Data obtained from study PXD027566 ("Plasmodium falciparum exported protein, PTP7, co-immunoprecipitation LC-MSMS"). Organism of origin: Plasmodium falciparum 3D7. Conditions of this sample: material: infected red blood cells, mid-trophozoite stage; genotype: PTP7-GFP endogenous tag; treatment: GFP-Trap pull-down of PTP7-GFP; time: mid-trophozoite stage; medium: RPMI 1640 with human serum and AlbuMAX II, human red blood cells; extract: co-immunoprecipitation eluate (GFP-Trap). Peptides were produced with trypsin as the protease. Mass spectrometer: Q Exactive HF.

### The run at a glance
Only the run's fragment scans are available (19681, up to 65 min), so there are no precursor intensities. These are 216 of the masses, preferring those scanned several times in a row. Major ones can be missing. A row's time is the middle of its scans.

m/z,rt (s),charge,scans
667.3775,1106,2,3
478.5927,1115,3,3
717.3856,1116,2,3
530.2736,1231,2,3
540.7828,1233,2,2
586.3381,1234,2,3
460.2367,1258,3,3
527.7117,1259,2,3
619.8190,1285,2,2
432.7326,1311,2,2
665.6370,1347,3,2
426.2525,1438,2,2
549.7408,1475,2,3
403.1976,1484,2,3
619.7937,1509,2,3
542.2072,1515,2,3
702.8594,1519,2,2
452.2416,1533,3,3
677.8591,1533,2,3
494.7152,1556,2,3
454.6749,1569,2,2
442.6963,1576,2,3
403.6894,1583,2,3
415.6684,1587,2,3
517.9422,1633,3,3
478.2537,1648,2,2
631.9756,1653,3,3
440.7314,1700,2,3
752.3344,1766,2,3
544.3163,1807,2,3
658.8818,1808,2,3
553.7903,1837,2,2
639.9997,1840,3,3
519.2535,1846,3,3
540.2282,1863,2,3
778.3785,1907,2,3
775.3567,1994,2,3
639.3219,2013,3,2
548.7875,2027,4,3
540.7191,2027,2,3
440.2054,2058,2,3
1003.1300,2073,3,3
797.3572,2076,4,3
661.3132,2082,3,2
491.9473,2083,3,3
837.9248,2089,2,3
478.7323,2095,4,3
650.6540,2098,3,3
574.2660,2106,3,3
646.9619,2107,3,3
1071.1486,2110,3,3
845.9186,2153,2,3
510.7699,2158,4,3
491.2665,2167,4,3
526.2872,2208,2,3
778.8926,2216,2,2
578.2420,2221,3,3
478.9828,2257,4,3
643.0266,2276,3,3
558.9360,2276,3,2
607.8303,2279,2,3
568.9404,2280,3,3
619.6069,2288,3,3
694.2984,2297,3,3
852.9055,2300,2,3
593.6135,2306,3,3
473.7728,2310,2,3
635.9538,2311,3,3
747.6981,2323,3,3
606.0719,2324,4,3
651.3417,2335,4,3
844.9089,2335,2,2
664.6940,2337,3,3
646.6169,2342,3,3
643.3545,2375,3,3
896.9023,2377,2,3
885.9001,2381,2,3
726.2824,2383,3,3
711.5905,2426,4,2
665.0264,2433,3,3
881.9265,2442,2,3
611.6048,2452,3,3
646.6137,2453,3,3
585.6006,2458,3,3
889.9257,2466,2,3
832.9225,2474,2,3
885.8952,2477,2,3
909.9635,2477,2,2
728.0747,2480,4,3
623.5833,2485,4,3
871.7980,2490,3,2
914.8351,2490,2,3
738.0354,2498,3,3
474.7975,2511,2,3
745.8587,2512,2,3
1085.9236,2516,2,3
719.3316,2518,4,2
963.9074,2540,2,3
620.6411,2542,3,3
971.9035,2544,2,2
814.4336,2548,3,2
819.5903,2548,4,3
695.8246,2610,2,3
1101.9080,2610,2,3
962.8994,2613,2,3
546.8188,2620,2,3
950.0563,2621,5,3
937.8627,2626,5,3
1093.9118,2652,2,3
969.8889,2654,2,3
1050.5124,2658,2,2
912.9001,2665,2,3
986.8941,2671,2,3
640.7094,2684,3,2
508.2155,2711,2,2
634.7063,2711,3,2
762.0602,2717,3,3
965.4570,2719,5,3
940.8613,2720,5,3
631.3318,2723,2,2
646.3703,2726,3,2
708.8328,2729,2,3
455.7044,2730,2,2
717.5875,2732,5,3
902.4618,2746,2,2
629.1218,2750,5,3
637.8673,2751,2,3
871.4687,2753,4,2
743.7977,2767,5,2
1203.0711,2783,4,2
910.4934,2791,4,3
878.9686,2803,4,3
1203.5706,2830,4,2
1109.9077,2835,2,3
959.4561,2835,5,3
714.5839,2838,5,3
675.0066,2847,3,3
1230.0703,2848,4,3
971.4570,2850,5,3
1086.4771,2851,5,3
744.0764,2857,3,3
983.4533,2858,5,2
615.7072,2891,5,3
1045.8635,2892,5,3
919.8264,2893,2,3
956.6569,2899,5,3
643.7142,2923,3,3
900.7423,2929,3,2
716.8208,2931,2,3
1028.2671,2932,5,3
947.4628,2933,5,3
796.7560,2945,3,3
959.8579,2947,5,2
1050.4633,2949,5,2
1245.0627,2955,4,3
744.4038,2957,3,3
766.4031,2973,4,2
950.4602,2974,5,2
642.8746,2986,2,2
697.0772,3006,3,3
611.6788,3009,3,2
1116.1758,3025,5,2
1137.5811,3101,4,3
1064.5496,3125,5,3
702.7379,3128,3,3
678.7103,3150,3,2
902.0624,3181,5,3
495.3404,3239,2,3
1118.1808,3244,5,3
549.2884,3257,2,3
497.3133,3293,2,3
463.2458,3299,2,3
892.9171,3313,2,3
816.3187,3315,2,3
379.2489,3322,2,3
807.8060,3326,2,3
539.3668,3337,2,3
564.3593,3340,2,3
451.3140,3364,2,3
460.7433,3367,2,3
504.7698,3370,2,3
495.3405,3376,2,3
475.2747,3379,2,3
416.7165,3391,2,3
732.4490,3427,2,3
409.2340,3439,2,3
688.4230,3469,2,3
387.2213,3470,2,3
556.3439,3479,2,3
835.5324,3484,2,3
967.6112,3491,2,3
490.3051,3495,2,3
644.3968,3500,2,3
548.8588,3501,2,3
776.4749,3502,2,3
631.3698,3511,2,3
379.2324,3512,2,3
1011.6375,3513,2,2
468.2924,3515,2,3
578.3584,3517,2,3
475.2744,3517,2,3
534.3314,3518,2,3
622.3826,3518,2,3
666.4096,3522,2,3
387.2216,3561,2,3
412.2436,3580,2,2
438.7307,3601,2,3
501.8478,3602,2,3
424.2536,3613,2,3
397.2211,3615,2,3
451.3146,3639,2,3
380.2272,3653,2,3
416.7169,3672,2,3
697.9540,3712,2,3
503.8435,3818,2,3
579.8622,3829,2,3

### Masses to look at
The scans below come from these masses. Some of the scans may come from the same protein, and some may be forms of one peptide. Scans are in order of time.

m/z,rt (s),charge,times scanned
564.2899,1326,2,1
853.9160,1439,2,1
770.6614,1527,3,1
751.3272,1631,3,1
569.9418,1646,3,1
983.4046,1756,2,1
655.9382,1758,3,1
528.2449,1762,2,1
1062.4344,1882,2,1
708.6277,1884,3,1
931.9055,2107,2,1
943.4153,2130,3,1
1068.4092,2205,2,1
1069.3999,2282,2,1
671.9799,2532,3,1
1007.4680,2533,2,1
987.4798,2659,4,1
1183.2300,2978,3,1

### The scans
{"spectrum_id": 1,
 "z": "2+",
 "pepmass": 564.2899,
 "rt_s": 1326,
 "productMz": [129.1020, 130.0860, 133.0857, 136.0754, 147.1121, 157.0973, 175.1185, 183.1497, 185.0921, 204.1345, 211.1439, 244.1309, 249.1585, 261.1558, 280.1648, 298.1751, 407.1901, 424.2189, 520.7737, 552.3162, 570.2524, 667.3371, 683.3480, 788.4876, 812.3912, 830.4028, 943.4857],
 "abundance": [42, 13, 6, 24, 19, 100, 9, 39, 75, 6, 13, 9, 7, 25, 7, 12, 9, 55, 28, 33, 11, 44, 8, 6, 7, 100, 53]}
Top candidate: SPLYDKYGGK
Est. probability: 99%
Protein: Translocon component PTEX150 (PF3D7_1436300, Q8ILA1)
Explained peaks: 147.1121 y1 | 204.1345 y2 | 261.1558 y3 | 424.2189 y4 | 552.3162 y5 | 667.3371 y6 | 830.4028 y7 | 943.4857 y8 | 520.7737 y9++ | 185.0921 b2 | 298.1751 b3 | 129.1020 y1-H2O | 130.0860 y1-NH3 | 244.1309 y3-NH3 | 407.1901 y4-NH3 | 812.3912 y7-H2O | 280.1648 b3-H2O | 157.0973 a2 | 183.1497 int PL-CO | 211.1439 int PL | 570.2524 int YDKY | 136.0754 imm Y

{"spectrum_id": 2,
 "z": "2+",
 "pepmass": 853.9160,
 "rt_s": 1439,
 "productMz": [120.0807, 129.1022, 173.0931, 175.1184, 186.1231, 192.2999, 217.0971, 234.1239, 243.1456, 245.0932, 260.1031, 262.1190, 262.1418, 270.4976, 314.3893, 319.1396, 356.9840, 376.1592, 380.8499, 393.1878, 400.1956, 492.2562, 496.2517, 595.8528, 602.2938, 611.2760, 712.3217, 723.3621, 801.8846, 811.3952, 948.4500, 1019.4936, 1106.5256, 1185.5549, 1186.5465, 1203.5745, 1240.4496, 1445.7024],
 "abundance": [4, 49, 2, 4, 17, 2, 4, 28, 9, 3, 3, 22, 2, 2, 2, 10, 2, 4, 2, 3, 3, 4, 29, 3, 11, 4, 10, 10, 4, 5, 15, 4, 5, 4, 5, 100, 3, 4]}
Top candidate: NFGGKPSAHVTDSFSR
Est. probability: 99%
Protein: Translocon component PTEX150 (PF3D7_1436300, Q8ILA1)
Explained peaks: 175.1184 y1 | 496.2517 y4 | 611.2760 y5 | 712.3217 y6 | 811.3952 y7 | 948.4500 y8 | 1019.4936 y9 | 1106.5256 y10 | 1203.5745 y11 | 602.2938 y11++ | 723.3621 y14++ | 262.1190 b2 | 319.1396 b3 | 376.1592 b4 | 1445.7024 b14 | 1185.5549 y11-H2O | 1186.5465 y11-NH3 | 245.0932 b2-NH3 | 234.1239 a2 | 186.1231 int GK | 243.1456 int GGK | 393.1878 int PSAH | 492.2562 int PSAHV | 120.0807 imm F

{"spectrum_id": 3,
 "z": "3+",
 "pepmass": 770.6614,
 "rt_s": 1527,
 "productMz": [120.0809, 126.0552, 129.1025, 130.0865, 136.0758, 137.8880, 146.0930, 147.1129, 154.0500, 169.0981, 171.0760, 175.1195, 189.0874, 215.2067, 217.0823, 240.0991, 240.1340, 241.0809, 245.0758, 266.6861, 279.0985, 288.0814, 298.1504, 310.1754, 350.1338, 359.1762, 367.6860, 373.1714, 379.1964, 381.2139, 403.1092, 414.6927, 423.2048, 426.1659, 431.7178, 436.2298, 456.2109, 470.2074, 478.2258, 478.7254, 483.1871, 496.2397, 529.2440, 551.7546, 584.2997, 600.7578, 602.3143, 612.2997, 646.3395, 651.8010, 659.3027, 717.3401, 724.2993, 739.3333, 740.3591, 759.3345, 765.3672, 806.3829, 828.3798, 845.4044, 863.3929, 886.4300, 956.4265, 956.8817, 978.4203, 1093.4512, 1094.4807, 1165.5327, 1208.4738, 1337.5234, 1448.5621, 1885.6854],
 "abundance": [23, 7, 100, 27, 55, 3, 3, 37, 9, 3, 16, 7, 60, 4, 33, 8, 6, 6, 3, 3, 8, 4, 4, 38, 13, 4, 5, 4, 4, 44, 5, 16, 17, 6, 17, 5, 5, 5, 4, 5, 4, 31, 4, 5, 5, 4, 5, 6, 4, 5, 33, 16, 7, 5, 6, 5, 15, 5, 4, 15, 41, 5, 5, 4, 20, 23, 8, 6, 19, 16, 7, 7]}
Top candidate: SEKKEDQQEDDDGFYDAYK
Est. probability: 99%
Protein: Translocon component PTEX150 (PF3D7_1436300, Q8ILA1)
Explained peaks: 147.1129 y1 | 310.1754 y2 | 381.2139 y3 | 496.2397 y4 | 659.3027 y5 | 806.3829 y6 | 863.3929 y7 | 978.4203 y8 | 1093.4512 y9 | 1208.4738 y10 | 1337.5234 y11 | 217.0823 b2 | 602.3143 b5 | 717.3401 b6 | 359.1762 b6++ | 845.4044 b7 | 423.2048 b7++ | 551.7546 b9++ | 724.2993 b12++ | 129.1025 y1-H2O | 130.0865 y1-NH3 | 478.2258 y4-H2O | 1448.5621 y12-NH3 | 584.2997 b5-H2O | 828.3798 b7-NH3 | 414.6927 b7-NH3++ | 956.4265 b8-NH3 | 478.7254 b8-NH3++ | 600.7578 b10-NH3++ | 956.8817 b16-NH3++ | 189.0874 a2 | 245.0758 int ED | 279.0985 int YD | 288.0814 int DDG | 350.1338 int YDA | 373.1714 int KED | 403.1092 int DDDG | 426.1659 int FYD | 483.1871 int DGFY | 120.0809 imm F | 136.0758 imm Y

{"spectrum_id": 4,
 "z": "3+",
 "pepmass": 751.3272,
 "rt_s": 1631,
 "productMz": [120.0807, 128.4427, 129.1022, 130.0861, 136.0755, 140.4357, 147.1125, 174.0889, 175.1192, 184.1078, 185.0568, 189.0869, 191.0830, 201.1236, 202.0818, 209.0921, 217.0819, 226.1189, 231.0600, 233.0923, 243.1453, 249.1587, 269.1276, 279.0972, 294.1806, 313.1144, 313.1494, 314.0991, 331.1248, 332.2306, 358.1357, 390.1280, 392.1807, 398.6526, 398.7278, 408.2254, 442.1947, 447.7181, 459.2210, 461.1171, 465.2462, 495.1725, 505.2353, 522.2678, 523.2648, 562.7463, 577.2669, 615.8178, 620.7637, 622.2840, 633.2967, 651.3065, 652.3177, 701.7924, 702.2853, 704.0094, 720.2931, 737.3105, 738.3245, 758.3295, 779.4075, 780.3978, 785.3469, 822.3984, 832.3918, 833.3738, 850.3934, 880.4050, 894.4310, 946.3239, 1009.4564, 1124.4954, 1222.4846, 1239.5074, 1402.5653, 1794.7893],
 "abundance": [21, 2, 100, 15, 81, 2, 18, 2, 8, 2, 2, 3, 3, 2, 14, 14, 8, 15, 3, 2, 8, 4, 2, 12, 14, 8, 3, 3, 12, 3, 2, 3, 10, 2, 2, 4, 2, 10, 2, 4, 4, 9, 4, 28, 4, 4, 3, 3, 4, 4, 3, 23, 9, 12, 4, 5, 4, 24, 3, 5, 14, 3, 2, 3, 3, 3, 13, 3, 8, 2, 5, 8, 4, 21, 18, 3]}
Top candidate: KNSEYDLYDDDDKEGGNFK
Est. probability: 99%
Protein: Translocon component PTEX150 (PF3D7_1436300, Q8ILA1)
Explained peaks: 147.1125 y1 | 294.1806 y2 | 408.2254 y3 | 465.2462 y4 | 522.2678 y5 | 651.3065 y6 | 779.4075 y7 | 894.4310 y8 | 447.7181 y8++ | 1009.4564 y9 | 505.2353 y9++ | 1124.4954 y10 | 562.7463 y10++ | 1239.5074 y11 | 1402.5653 y12 | 701.7924 y12++ | 758.3295 y13++ | 243.1453 b2 | 459.2210 b4 | 622.2840 b5 | 737.3105 b6 | 850.3934 b7 | 129.1022 y1-H2O | 130.0861 y1-NH3 | 633.2967 y6-H2O | 1222.4846 y11-NH3 | 226.1189 b2-NH3 | 313.1494 b3-NH3 | 442.1947 b4-NH3 | 720.2931 b6-NH3 | 832.3918 b7-H2O | 833.3738 b7-NH3 | 822.3984 a7 | 174.0889 int NS-CO | 189.0869 int SE-CO | 202.0818 int NS | 217.0819 int SE | 231.0600 int DD | 279.0972 int YD | 313.1144 int NSE-H2O | 331.1248 int NSE | 358.1357 int EGGN | 392.1807 int YDL | 461.1171 int DDDD | 495.1725 int SEYD | 120.0807 imm F | 136.0755 imm Y

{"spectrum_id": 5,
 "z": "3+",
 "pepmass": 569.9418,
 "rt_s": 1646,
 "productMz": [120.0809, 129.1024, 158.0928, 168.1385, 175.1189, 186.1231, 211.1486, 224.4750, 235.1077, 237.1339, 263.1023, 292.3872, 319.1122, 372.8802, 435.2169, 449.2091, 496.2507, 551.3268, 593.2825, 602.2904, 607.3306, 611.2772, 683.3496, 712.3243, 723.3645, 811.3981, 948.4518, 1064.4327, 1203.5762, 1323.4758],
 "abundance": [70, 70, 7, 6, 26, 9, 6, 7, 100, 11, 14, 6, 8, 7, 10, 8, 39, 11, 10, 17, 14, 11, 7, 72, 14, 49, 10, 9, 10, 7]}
Relative to scan 2, this peptide measures about 0.99 Da heavier. The peaks in common include that scan's y1, y4, y5, y6, y7, y8, y11 and y14++. Moved by the same mass: scan 2's b2 to 263.1023.
Top candidate: N(deam)FGGKPSAHVTDSFSR
Est. probability: 95%
Protein: Translocon component PTEX150 (PF3D7_1436300, Q8ILA1)
Explained peaks: 175.1189 y1 | 496.2507 y4 | 611.2772 y5 | 712.3243 y6 | 811.3981 y7 | 948.4518 y8 | 1203.5762 y11 | 723.3645 y14++ | 263.1023 b2 | 602.2904 b6 | 449.2091 b9++ | 158.0928 y1-NH3 | 593.2825 y11-H2O++ | 235.1077 a2 | 186.1231 int GK | 237.1339 int HV | 120.0809 imm F

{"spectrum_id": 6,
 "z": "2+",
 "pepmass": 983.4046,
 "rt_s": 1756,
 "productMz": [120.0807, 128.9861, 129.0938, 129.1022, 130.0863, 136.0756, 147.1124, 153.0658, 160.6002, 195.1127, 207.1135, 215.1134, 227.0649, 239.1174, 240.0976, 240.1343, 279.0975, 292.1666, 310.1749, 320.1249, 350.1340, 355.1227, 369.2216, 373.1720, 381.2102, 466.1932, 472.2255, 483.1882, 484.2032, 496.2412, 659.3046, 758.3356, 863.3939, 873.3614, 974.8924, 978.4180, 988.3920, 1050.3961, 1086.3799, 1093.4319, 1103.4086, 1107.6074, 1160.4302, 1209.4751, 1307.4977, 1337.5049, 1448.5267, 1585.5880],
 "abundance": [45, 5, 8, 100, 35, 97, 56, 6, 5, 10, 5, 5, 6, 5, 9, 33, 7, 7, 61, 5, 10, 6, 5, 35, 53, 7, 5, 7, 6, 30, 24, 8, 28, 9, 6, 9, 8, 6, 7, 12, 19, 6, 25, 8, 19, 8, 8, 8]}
Relative to scan 3, the neutral mass is about 344.17 Da lighter. Shared peaks include that scan's y2, y3, y4, y5, y7, y8, y9 and y11. Shifted by that mass: that scan's b6 to 373.1720 (b3 here).
Top candidate: KEDQQEDDDGFYDAYK
Est. probability: 99%
Protein: Translocon component PTEX150 (PF3D7_1436300, Q8ILA1)
Explained peaks: 147.1124 y1 | 310.1749 y2 | 381.2102 y3 | 496.2412 y4 | 659.3046 y5 | 863.3939 y7 | 978.4180 y8 | 1093.4319 y9 | 1337.5049 y11 | 373.1720 b3 | 758.3356 b6 | 873.3614 b7 | 988.3920 b8 | 1103.4086 b9 | 1160.4302 b10 | 1307.4977 b11 | 1585.5880 b13 | 129.1022 y1-H2O | 130.0863 y1-NH3 | 292.1666 y2-H2O | 1448.5267 y12-NH3 | 240.1343 b2-H2O | 484.2032 b4-NH3 | 1086.3799 b9-NH3 | 974.8924 precursor-NH3++ | 279.0975 int YD | 320.1249 int DGF | 350.1340 int YDA | 483.1882 int DGFY | 120.0807 imm F | 136.0756 imm Y

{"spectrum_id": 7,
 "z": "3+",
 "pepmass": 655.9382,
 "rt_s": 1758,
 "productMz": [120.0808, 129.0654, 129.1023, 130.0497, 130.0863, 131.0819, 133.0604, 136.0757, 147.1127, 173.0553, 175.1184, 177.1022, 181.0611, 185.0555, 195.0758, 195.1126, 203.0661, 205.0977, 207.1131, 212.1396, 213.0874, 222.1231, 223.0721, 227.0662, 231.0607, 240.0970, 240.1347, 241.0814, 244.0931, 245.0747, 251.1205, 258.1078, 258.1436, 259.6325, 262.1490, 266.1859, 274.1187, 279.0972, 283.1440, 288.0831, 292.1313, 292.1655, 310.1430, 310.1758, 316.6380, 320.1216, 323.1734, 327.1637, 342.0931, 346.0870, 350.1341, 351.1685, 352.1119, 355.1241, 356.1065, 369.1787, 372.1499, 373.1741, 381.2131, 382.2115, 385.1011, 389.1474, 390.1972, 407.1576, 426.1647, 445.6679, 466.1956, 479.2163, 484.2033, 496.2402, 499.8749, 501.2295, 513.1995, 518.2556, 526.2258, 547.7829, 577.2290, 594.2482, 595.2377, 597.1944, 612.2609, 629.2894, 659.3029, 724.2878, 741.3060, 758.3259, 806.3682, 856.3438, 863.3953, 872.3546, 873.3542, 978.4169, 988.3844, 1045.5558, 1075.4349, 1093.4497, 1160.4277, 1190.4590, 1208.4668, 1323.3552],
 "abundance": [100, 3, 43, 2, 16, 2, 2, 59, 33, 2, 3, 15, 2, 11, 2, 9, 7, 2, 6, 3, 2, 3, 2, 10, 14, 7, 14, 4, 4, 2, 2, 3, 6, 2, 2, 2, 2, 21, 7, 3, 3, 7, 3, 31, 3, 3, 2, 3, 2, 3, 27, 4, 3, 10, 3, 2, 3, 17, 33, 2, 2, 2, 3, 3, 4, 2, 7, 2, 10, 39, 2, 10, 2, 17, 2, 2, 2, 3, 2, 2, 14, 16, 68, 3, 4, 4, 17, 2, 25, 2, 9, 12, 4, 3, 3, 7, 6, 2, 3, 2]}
Same neutral mass as scan 6, at another charge and at about the same time. Recurring here: that scan's y1, y2, y3, y4, y5, y7, y8 and y9.
Top candidate: KEDQQEDDDGFYDAYK
Est. probability: 99%
Protein: Translocon component PTEX150 (PF3D7_1436300, Q8ILA1)
Explained peaks: 147.1127 y1 | 310.1758 y2 | 381.2131 y3 | 496.2402 y4 | 659.3029 y5 | 806.3682 y6 | 863.3953 y7 | 978.4169 y8 | 1093.4497 y9 | 1208.4668 y10 | 258.1436 b2 | 373.1741 b3 | 501.2295 b4 | 251.1205 b4++ | 629.2894 b5 | 758.3259 b6 | 873.3542 b7 | 988.3844 b8 | 1160.4277 b10 | 129.1023 y1-H2O | 130.0863 y1-NH3 | 292.1655 y2-H2O | 479.2163 y4-NH3 | 1075.4349 y9-H2O | 1190.4590 y10-H2O | 724.2878 y12-H2O++ | 240.1347 b2-H2O | 484.2033 b4-NH3 | 612.2609 b5-NH3 | 741.3060 b6-NH3 | 856.3438 b7-NH3 | 173.0553 int DG | 177.1022 int GF-CO | 203.0661 int DD-CO | 205.0977 int GF | 227.0662 int ED-H2O | 231.0607 int DD | 240.0970 int QE-H2O | 244.0931 int DQ | 245.0747 int ED | 258.1078 int QE | 279.0972 int YD | 288.0831 int DDG | 320.1216 int DGF | 346.0870 int DDD | 350.1341 int YDA | 372.1499 int DQQ | 426.1647 int FYD | 513.1995 int YDAY | 120.0808 imm F | 136.0757 imm Y

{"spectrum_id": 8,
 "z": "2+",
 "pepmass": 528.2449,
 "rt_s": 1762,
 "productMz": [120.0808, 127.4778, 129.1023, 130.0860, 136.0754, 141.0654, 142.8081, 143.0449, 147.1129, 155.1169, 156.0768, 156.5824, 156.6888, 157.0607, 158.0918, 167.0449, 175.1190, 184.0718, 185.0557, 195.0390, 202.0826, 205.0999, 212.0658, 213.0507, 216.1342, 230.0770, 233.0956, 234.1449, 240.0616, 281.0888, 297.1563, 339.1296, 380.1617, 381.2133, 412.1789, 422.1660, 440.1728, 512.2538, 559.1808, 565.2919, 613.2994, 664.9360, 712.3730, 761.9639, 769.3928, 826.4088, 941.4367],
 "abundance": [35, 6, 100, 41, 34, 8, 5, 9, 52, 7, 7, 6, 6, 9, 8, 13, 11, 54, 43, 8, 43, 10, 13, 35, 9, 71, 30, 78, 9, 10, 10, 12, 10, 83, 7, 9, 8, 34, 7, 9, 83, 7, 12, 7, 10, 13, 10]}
Top candidate: NDGGVTMFSK
Est. probability: 99%
Protein: Translocon component PTEX150 (PF3D7_1436300, Q8ILA1)
Explained peaks: 147.1129 y1 | 234.1449 y2 | 381.2133 y3 | 512.2538 y4 | 613.2994 y5 | 712.3730 y6 | 769.3928 y7 | 826.4088 y8 | 941.4367 y9 | 230.0770 b2 | 129.1023 y1-H2O | 130.0860 y1-NH3 | 216.1342 y2-H2O | 212.0658 b2-H2O | 213.0507 b2-NH3 | 202.0826 a2 | 205.0999 int TM-CO | 233.0956 int TM | 380.1617 int TMF | 120.0808 imm F

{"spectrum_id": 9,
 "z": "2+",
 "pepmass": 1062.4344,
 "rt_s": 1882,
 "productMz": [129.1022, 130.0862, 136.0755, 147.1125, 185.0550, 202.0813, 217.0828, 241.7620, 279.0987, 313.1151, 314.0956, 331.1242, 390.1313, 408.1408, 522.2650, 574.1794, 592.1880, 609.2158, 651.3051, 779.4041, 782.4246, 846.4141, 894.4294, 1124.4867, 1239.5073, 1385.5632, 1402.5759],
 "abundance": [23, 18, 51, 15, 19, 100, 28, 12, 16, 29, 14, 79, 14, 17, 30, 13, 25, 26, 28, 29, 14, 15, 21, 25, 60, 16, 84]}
Compared with scan 4, the neutral mass is about 128.11 Da lighter. Recurring here: scan 4's y1, y5, y6, y7, y8, y10, y11 and y12. Moved by the same mass: scan 4's b4 to 331.1242 (b3 here), b6 to 609.2158 (b5 here).
Top candidate: NSEYDLYDDDDKEGGNFK
Est. probability: 99%
Protein: Translocon component PTEX150 (PF3D7_1436300, Q8ILA1)
Explained peaks: 147.1125 y1 | 522.2650 y5 | 651.3051 y6 | 779.4041 y7 | 894.4294 y8 | 1124.4867 y10 | 1239.5073 y11 | 1402.5759 y12 | 202.0813 b2 | 331.1242 b3 | 609.2158 b5 | 129.1022 y1-H2O | 130.0862 y1-NH3 | 1385.5632 y12-NH3 | 185.0550 b2-NH3 | 313.1151 b3-H2O | 314.0956 b3-NH3 | 592.1880 b5-NH3 | 217.0828 int SE | 279.0987 int YD | 390.1313 int EYD-H2O | 408.1408 int EYD | 136.0755 imm Y

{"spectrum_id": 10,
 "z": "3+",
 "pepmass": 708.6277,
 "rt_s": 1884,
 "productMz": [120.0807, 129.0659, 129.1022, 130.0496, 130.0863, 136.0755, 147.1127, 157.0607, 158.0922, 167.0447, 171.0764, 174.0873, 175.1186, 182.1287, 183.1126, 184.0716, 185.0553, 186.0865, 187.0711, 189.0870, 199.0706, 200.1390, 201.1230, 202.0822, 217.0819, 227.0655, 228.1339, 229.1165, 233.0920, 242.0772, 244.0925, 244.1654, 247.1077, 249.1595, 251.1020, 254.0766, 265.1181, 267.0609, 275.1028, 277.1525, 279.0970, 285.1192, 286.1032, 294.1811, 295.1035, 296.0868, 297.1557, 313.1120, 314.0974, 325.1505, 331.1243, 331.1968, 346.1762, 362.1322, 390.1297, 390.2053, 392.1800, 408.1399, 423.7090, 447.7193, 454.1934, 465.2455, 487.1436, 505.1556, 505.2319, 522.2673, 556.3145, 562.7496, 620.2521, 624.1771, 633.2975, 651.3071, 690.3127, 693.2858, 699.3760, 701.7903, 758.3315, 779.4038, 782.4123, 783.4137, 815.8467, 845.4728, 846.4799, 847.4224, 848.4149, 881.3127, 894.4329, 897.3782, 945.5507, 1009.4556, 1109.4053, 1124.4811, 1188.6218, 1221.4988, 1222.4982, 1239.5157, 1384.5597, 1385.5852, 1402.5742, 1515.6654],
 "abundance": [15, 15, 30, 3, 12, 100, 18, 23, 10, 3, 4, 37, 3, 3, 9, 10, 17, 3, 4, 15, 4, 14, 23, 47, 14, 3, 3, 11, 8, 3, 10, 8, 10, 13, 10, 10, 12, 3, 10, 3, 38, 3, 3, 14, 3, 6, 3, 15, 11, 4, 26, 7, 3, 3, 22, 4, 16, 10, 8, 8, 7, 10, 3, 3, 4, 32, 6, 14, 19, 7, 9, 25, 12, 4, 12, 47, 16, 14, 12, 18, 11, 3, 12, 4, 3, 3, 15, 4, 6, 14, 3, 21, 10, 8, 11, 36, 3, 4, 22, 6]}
Same neutral mass as scan 9, in a different charge state and at about the same time. Shared peaks include scan 9's y1, y5, y6, y7, y8, y10, y11 and y12.
Top candidate: NSEYDLYDDDDKEGGNFK
Est. probability: 99%
Protein: Translocon component PTEX150 (PF3D7_1436300, Q8ILA1)
Explained peaks: 147.1127 y1 | 294.1811 y2 | 465.2455 y4 | 522.2673 y5 | 651.3071 y6 | 779.4038 y7 | 390.2053 y7++ | 894.4329 y8 | 447.7193 y8++ | 1009.4556 y9 | 505.2319 y9++ | 1124.4811 y10 | 562.7496 y10++ | 1239.5157 y11 | 1402.5742 y12 | 701.7903 y12++ | 1515.6654 y13 | 758.3315 y13++ | 815.8467 y14++ | 897.3782 y15++ | 202.0822 b2 | 331.1243 b3 | 129.1022 y1-H2O | 130.0863 y1-NH3 | 277.1525 y2-NH3 | 633.2975 y6-H2O | 1221.4988 y11-H2O | 1384.5597 y12-H2O | 184.0716 b2-H2O | 185.0553 b2-NH3 | 313.1120 b3-H2O | 314.0974 b3-NH3 | 174.0873 a2 | 187.0711 int EG | 189.0870 int SE-CO | 199.0706 int SE-H2O | 201.1230 int DL-CO | 217.0819 int SE | 229.1165 int DL | 244.0925 int EGG | 251.1020 int YD-CO | 279.0970 int YD | 390.1297 int EYD-H2O | 392.1800 int YDL | 408.1399 int EYD | 120.0807 imm F | 136.0755 imm Y | 1222.4982 y11-H2O iso1

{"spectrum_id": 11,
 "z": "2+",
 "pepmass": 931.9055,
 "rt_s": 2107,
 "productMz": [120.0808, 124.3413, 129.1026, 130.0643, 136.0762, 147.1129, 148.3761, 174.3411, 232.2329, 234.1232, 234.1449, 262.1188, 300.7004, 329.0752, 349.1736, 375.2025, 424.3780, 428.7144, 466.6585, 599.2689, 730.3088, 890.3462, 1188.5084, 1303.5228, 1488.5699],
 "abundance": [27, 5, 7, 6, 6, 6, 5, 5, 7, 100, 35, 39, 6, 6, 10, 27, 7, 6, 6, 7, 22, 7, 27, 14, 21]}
Top candidate: NFLGQN(deam)GTYHMSYDSK
Est. probability: 90%
Protein: Translocon component PTEX150 (PF3D7_1436300, Q8ILA1)
Explained peaks: 147.1129 y1 | 234.1449 y2 | 349.1736 y3 | 599.2689 y5 | 730.3088 y6 | 1188.5084 y10 | 1303.5228 y11 | 262.1188 b2 | 375.2025 b3 | 129.1026 y1-H2O | 234.1232 a2 | 120.0808 imm F | 136.0762 imm Y

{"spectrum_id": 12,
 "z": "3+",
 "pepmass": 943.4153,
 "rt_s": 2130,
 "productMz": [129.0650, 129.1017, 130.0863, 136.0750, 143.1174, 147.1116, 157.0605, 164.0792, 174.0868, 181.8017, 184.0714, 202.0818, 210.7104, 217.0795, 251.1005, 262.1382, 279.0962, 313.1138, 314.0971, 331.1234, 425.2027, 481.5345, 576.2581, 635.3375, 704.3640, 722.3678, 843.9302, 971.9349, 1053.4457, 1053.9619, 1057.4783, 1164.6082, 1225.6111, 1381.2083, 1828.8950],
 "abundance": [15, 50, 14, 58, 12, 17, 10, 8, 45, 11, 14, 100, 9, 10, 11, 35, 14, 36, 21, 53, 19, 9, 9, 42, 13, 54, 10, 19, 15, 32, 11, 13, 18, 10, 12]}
Top candidate: NSEYDLYDDDDKEGGNFKSPLYDK as its M+1 isotope
Est. probability: 90%
Protein: Translocon component PTEX150 (PF3D7_1436300, Q8ILA1)
Explained peaks: 147.1116 y1 | 262.1382 y2 | 425.2027 y3 | 635.3375 y5 | 722.3678 y6 | 1225.6111 y11 | 971.9349 y17++ | 202.0818 b2 | 331.1234 b3 | 129.1017 y1-H2O | 130.0863 y1-NH3 | 704.3640 y6-H2O | 184.0714 b2-H2O | 313.1138 b3-H2O | 314.0971 b3-NH3 | 174.0868 a2 | 217.0795 int SE | 251.1005 int YD-CO | 279.0962 int YD | 136.0750 imm Y

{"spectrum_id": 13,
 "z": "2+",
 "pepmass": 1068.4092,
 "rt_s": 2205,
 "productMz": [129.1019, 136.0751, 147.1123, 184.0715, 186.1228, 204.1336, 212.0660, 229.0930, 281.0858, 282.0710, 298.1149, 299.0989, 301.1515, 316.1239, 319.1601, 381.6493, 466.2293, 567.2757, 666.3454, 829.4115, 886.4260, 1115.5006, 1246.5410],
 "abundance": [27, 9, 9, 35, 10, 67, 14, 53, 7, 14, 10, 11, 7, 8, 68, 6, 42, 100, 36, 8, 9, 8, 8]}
Top candidate: NNSNDDDDMDNGYVTFDGK
Est. probability: 99%
Protein: Translocon component PTEX150 (PF3D7_1436300, Q8ILA1)
Explained peaks: 147.1123 y1 | 204.1336 y2 | 319.1601 y3 | 466.2293 y4 | 567.2757 y5 | 666.3454 y6 | 829.4115 y7 | 886.4260 y8 | 1115.5006 y10 | 1246.5410 y11 | 229.0930 b2 | 316.1239 b3 | 129.1019 y1-H2O | 186.1228 y2-H2O | 301.1515 y3-H2O | 212.0660 b2-NH3 | 298.1149 b3-H2O | 299.0989 b3-NH3 | 136.0751 imm Y

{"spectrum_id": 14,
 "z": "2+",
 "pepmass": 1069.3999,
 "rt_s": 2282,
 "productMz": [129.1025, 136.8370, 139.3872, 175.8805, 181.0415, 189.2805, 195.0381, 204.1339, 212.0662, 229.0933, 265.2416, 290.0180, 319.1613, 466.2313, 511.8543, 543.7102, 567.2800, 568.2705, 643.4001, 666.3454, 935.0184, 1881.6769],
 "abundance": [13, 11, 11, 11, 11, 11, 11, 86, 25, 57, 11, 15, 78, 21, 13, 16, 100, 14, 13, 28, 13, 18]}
Top candidate: NNSNDDDDMDN(deam)GYVTFDGK as its M+1 isotope
Est. probability: 70%
Other possibilities: NNSN(deam)DDDDMDNGYVTFDGK as its M+1 isotope, 20%
Protein: Translocon component PTEX150 (PF3D7_1436300, Q8ILA1)
Explained peaks, taking the likeliest candidate: 204.1339 y2 | 319.1613 y3 | 466.2313 y4 | 567.2800 y5 | 666.3454 y6 | 229.0933 b2 | 129.1025 y1-H2O | 212.0662 b2-NH3

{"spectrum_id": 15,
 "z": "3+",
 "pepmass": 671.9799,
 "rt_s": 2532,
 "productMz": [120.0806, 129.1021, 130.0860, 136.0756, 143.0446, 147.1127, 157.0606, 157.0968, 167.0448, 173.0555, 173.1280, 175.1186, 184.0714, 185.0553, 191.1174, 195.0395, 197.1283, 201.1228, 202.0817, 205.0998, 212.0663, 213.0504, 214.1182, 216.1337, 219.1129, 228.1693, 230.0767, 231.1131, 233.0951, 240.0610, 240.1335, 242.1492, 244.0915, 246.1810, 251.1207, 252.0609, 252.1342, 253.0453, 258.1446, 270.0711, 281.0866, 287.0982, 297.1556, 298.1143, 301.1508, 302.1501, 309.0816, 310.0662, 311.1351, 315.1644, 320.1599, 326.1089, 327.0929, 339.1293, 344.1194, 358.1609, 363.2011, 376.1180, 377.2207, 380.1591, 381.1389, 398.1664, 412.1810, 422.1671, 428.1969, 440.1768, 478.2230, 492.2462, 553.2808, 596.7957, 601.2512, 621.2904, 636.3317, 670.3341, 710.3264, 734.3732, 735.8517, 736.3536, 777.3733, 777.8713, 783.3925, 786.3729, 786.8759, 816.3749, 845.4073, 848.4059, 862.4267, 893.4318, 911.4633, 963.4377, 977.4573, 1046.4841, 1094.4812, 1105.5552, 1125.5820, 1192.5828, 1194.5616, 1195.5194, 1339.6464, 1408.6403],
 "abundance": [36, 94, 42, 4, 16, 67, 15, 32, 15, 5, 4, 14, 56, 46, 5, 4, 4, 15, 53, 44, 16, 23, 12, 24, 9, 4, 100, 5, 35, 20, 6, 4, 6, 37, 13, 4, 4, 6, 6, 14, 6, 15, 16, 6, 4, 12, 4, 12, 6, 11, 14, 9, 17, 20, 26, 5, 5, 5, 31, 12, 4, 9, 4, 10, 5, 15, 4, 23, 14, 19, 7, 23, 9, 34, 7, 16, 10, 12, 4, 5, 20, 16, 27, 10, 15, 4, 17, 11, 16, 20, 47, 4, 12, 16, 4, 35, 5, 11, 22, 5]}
Against scan 8, this peptide measures about 958.44 Da heavier. Shared peaks include that scan's b2 and y1. Shifted by that mass: scan 8's y2 to 1192.5828 (y10 here), y3 to 1339.6464 (y11 here).
Top candidate: NDGGVTMFSKDQLEDMVK
Est. probability: 99%
Protein: Translocon component PTEX150 (PF3D7_1436300, Q8ILA1)
Explained peaks: 147.1127 y1 | 246.1810 y2 | 377.2207 y3 | 492.2462 y4 | 621.2904 y5 | 734.3732 y6 | 862.4267 y7 | 977.4573 y8 | 1105.5552 y9 | 553.2808 y9++ | 1192.5828 y10 | 596.7957 y10++ | 1339.6464 y11 | 670.3341 y11++ | 735.8517 y12++ | 786.3729 y13++ | 230.0767 b2 | 287.0982 b3 | 344.1194 b4 | 129.1021 y1-H2O | 130.0860 y1-NH3 | 228.1693 y2-H2O | 845.4073 y7-NH3 | 777.3733 y13-H2O++ | 212.0663 b2-H2O | 213.0504 b2-NH3 | 270.0711 b3-NH3 | 326.1089 b4-H2O | 327.0929 b4-NH3 | 202.0817 a2 | 157.0968 int GV | 173.0555 int DG | 173.1280 int VT-CO | 201.1228 int VT | 205.0998 int TM-CO | 214.1182 int GGV | 216.1337 int SK | 233.0951 int TM | 240.1335 int GVT-H2O | 242.1492 int QL | 244.0915 int DQ | 258.1446 int GVT | 315.1644 int GGVT | 358.1609 int LED | 363.2011 int FSK | 376.1180 int EDM | 120.0806 imm F | 736.3536 y12++ iso1 | 777.8713 y13-H2O++ iso1 | 786.8759 y13++ iso1

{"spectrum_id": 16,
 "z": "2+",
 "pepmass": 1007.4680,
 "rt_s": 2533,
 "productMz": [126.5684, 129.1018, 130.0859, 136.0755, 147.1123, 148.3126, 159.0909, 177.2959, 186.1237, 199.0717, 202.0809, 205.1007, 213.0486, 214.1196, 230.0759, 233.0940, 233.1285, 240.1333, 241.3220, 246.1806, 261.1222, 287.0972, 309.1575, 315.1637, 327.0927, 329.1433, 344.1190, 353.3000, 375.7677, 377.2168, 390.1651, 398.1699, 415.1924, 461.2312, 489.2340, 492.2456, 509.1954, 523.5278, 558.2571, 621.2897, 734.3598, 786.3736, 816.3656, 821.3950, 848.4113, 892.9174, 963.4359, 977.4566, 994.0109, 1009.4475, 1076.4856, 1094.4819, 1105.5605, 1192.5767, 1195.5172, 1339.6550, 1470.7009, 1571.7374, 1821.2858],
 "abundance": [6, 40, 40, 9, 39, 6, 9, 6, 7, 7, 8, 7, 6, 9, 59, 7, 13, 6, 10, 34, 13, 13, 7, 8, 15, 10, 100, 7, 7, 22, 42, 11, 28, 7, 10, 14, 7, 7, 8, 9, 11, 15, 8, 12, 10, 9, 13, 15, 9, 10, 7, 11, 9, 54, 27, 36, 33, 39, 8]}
Same neutral mass as scan 15, in a different charge state and at about the same time. Recurring here: scan 15's y3, y4, y5, y8, y9, y10, y11 and y13++.
Top candidate: NDGGVTMFSKDQLEDMVK
Est. probability: 99%
Protein: Translocon component PTEX150 (PF3D7_1436300, Q8ILA1)
Explained peaks: 147.1123 y1 | 246.1806 y2 | 377.2168 y3 | 492.2456 y4 | 621.2897 y5 | 977.4566 y8 | 1105.5605 y9 | 1192.5767 y10 | 1339.6550 y11 | 1470.7009 y12 | 1571.7374 y13 | 786.3736 y13++ | 230.0759 b2 | 287.0972 b3 | 344.1190 b4 | 129.1018 y1-H2O | 130.0859 y1-NH3 | 213.0486 b2-NH3 | 327.0927 b4-NH3 | 202.0809 a2 | 205.1007 int TM-CO | 214.1196 int GGV | 233.0940 int TM | 315.1637 int GGVT | 329.1433 int DGGV

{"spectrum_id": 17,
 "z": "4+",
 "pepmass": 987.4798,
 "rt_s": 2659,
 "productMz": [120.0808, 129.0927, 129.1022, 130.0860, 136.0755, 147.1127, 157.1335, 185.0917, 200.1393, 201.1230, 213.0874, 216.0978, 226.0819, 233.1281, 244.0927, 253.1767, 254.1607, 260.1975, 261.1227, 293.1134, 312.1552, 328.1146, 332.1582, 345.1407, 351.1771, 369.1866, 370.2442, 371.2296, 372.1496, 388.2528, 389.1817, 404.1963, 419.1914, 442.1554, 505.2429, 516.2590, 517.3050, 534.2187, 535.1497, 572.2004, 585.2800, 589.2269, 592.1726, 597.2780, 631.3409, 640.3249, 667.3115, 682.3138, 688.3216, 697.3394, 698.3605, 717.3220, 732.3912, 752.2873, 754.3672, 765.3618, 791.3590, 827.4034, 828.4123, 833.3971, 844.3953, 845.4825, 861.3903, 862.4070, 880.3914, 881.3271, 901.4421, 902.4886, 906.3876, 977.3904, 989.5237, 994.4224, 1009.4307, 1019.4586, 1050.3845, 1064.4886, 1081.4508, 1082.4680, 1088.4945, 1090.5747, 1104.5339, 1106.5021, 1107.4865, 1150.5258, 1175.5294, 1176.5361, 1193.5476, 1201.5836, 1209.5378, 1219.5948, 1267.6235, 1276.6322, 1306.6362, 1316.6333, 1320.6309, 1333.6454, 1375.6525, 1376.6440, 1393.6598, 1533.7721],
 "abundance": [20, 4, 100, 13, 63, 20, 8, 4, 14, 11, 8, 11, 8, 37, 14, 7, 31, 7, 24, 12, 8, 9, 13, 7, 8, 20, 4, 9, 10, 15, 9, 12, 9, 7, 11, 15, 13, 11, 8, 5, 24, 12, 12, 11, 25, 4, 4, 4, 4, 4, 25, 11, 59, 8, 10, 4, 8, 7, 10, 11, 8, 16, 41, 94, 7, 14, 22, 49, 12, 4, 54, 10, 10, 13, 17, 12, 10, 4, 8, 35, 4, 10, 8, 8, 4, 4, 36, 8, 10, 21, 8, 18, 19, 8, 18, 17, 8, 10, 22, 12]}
Top candidate: LAKPDDNFYELSPYASDEKDLSLNETSGLTNEQLK as its M+2 isotope
Est. probability: 99%
Protein: Translocon component PTEX150 (PF3D7_1436300, Q8ILA1)
Explained peaks: 147.1127 y1 | 260.1975 y2 | 388.2528 y3 | 517.3050 y4 | 631.3409 y5 | 732.3912 y6 | 845.4825 y7 | 902.4886 y8 | 989.5237 y9 | 1090.5747 y10 | 1219.5948 y11 | 1333.6454 y12 | 1533.7721 y14 | 1276.6322 y23++ | 640.3249 b6 | 754.3672 b7 | 901.4421 b8 | 1064.4886 b9 | 1193.5476 b10 | 597.2780 b10++ | 1306.6362 b11 | 1393.6598 b12 | 697.3394 b12++ | 827.4034 b14++ | 129.1022 y1-H2O | 130.0860 y1-NH3 | 370.2442 y3-H2O | 371.2296 y3-NH3 | 1201.5836 y11-H2O | 1316.6333 y12-NH3 | 1267.6235 y23-H2O++ | 312.1552 b6-NH3++ | 1175.5294 b10-H2O | 1176.5361 b10-NH3 | 1375.6525 b12-H2O | 1376.6440 b12-NH3 | 688.3216 b12-H2O++ | 1019.4586 b18-H2O++ | 157.1335 a2 | 185.0917 int SP | 200.1393 int AK | 201.1230 int LS | 213.0874 int PD | 216.0978 int TN | 226.0819 int NE-H2O | 233.1281 int PY-CO | 244.0927 int NE | 261.1227 int PY | 293.1134 int YE | 328.1146 int PDD | 332.1582 int PYA | 345.1407 int NET | 372.1496 int NEQ | 419.1914 int SPYA | 442.1554 int PDDN | 534.2187 int PYASD | 589.2269 int PDDNF | 752.2873 int PDDNFY | 120.0808 imm F | 136.0755 imm Y

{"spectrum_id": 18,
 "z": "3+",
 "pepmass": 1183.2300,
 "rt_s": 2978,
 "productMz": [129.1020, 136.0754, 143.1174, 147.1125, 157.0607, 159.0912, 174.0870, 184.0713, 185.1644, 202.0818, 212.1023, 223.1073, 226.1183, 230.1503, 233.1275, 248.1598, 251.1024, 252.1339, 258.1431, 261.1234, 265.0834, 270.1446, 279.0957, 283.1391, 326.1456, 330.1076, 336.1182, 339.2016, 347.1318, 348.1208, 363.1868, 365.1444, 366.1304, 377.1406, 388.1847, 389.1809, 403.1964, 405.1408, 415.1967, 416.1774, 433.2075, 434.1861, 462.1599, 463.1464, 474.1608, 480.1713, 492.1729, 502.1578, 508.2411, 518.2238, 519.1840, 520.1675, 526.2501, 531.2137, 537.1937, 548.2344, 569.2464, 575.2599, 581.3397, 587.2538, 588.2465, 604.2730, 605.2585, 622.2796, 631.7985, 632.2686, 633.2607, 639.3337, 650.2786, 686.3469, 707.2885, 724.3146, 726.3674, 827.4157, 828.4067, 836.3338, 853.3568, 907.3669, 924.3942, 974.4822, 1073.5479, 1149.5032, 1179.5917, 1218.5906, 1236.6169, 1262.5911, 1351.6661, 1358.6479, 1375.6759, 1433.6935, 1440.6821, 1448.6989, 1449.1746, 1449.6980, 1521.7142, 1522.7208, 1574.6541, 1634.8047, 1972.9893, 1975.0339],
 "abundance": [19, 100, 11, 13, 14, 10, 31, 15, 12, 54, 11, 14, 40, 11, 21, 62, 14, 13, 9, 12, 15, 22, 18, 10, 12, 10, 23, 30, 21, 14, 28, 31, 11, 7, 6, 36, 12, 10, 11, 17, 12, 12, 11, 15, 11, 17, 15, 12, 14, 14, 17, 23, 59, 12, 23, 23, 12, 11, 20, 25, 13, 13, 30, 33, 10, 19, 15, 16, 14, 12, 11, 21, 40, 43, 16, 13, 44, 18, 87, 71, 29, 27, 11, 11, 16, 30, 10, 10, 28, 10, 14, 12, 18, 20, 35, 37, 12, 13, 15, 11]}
Top candidate: NSYDGIPNNFNHEAPQLIGNNYVFTSIYDTK as its M+2 isotope
Est. probability: 75%
Other possibilities: NSYDGIPNNFN(deam)HEAPQLIGNNYVFTSIYDTK as its M+1 isotope, 5%; NSYDGIPN(deam)NFNHEAPQLIGNNYVFTSIYDTK as its M+1 isotope, 5%; NSYDGIPNN(deam)FNHEAPQLIGNNYVFTSIYDTK as its M+1 isotope, 5%
Protein: Translocon component PTEX150 (PF3D7_1436300, Q8ILA1)
Explained peaks, taking the likeliest candidate: 147.1125 y1 | 248.1598 y2 | 363.1868 y3 | 526.2501 y4 | 639.3337 y5 | 726.3674 y6 | 827.4157 y7 | 974.4822 y8 | 1073.5479 y9 | 1236.6169 y10 | 1521.7142 y13 | 1634.8047 y14 | 1972.9893 y17 | 1448.6989 y25++ | 202.0818 b2 | 365.1444 b3 | 480.1713 b4 | 537.1937 b5 | 650.2786 b6 | 129.1020 y1-H2O | 230.1503 y2-H2O | 508.2411 y4-H2O | 184.0713 b2-H2O | 347.1318 b3-H2O | 348.1208 b3-NH3 | 462.1599 b4-H2O | 463.1464 b4-NH3 | 519.1840 b5-H2O | 520.1675 b5-NH3 | 632.2686 b6-H2O | 174.0870 a2 | 622.2796 a6 | 212.1023 int PN | 223.1073 int SY-CO | 226.1183 int PQ | 251.1024 int SY | 279.0957 int YD | 326.1456 int PNN | 336.1182 int YDG | 339.2016 int PQL | 366.1304 int SYD | 587.2538 int PNNFN | 724.3146 int PNNFNH | 136.0754 imm Y | 1522.7208 y13 iso1

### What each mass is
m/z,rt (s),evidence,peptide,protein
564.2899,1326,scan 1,SPLYDKYGGK,Translocon component PTEX150 (Q8ILA1)
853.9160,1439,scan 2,NFGGKPSAHVTDSFSR,Translocon component PTEX150 (Q8ILA1)
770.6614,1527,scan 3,SEKKEDQQEDDDGFYDAYK,Translocon component PTEX150 (Q8ILA1)
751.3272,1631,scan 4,KNSEYDLYDDDDKEGGNFK,Translocon component PTEX150 (Q8ILA1)
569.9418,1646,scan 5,N(deam)FGGKPSAHVTDSFSR,Translocon component PTEX150 (Q8ILA1)
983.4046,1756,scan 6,KEDQQEDDDGFYDAYK,Translocon component PTEX150 (Q8ILA1)
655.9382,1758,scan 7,KEDQQEDDDGFYDAYK,Translocon component PTEX150 (Q8ILA1)
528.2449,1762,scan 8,NDGGVTMFSK,Translocon component PTEX150 (Q8ILA1)
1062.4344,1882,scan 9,NSEYDLYDDDDKEGGNFK,Translocon component PTEX150 (Q8ILA1)
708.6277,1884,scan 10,NSEYDLYDDDDKEGGNFK,Translocon component PTEX150 (Q8ILA1)
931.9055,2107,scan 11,NFLGQN(deam)GTYHMSYDSK,Translocon component PTEX150 (Q8ILA1)
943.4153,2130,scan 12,NSEYDLYDDDDKEGGNFKSPLYDK as its M+1 isotope,Translocon component PTEX150 (Q8ILA1)
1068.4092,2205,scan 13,NNSNDDDDMDNGYVTFDGK,Translocon component PTEX150 (Q8ILA1)
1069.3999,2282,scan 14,NNSNDDDDMDN(deam)GYVTFDGK as its M+1 isotope (uncertain),Translocon component PTEX150 (Q8ILA1)
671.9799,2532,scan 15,NDGGVTMFSKDQLEDMVK,Translocon component PTEX150 (Q8ILA1)
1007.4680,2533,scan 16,NDGGVTMFSKDQLEDMVK,Translocon component PTEX150 (Q8ILA1)
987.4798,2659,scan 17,LAKPDDNFYELSPYASDEKDLSLNETSGLTNEQLK as its M+2 isotope,Translocon component PTEX150 (Q8ILA1)
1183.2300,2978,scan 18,NSYDGIPNNFNHEAPQLIGNNYVFTSIYDTK as its M+2 isotope (uncertain),Translocon component PTEX150 (Q8ILA1)

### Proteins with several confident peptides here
- Scans 1, 2, 3, 4, 5, 6, 7, 8, 9, 10, 11, 12, 13, 14, 15, 16, 17 and 18: 13 peptides of Translocon component PTEX150 (PF3D7_1436300, Q8ILA1). These scans cover residues 694-744, 754-772, 776-806, 815-843, 893-926 and 938-956 of its 993 residues.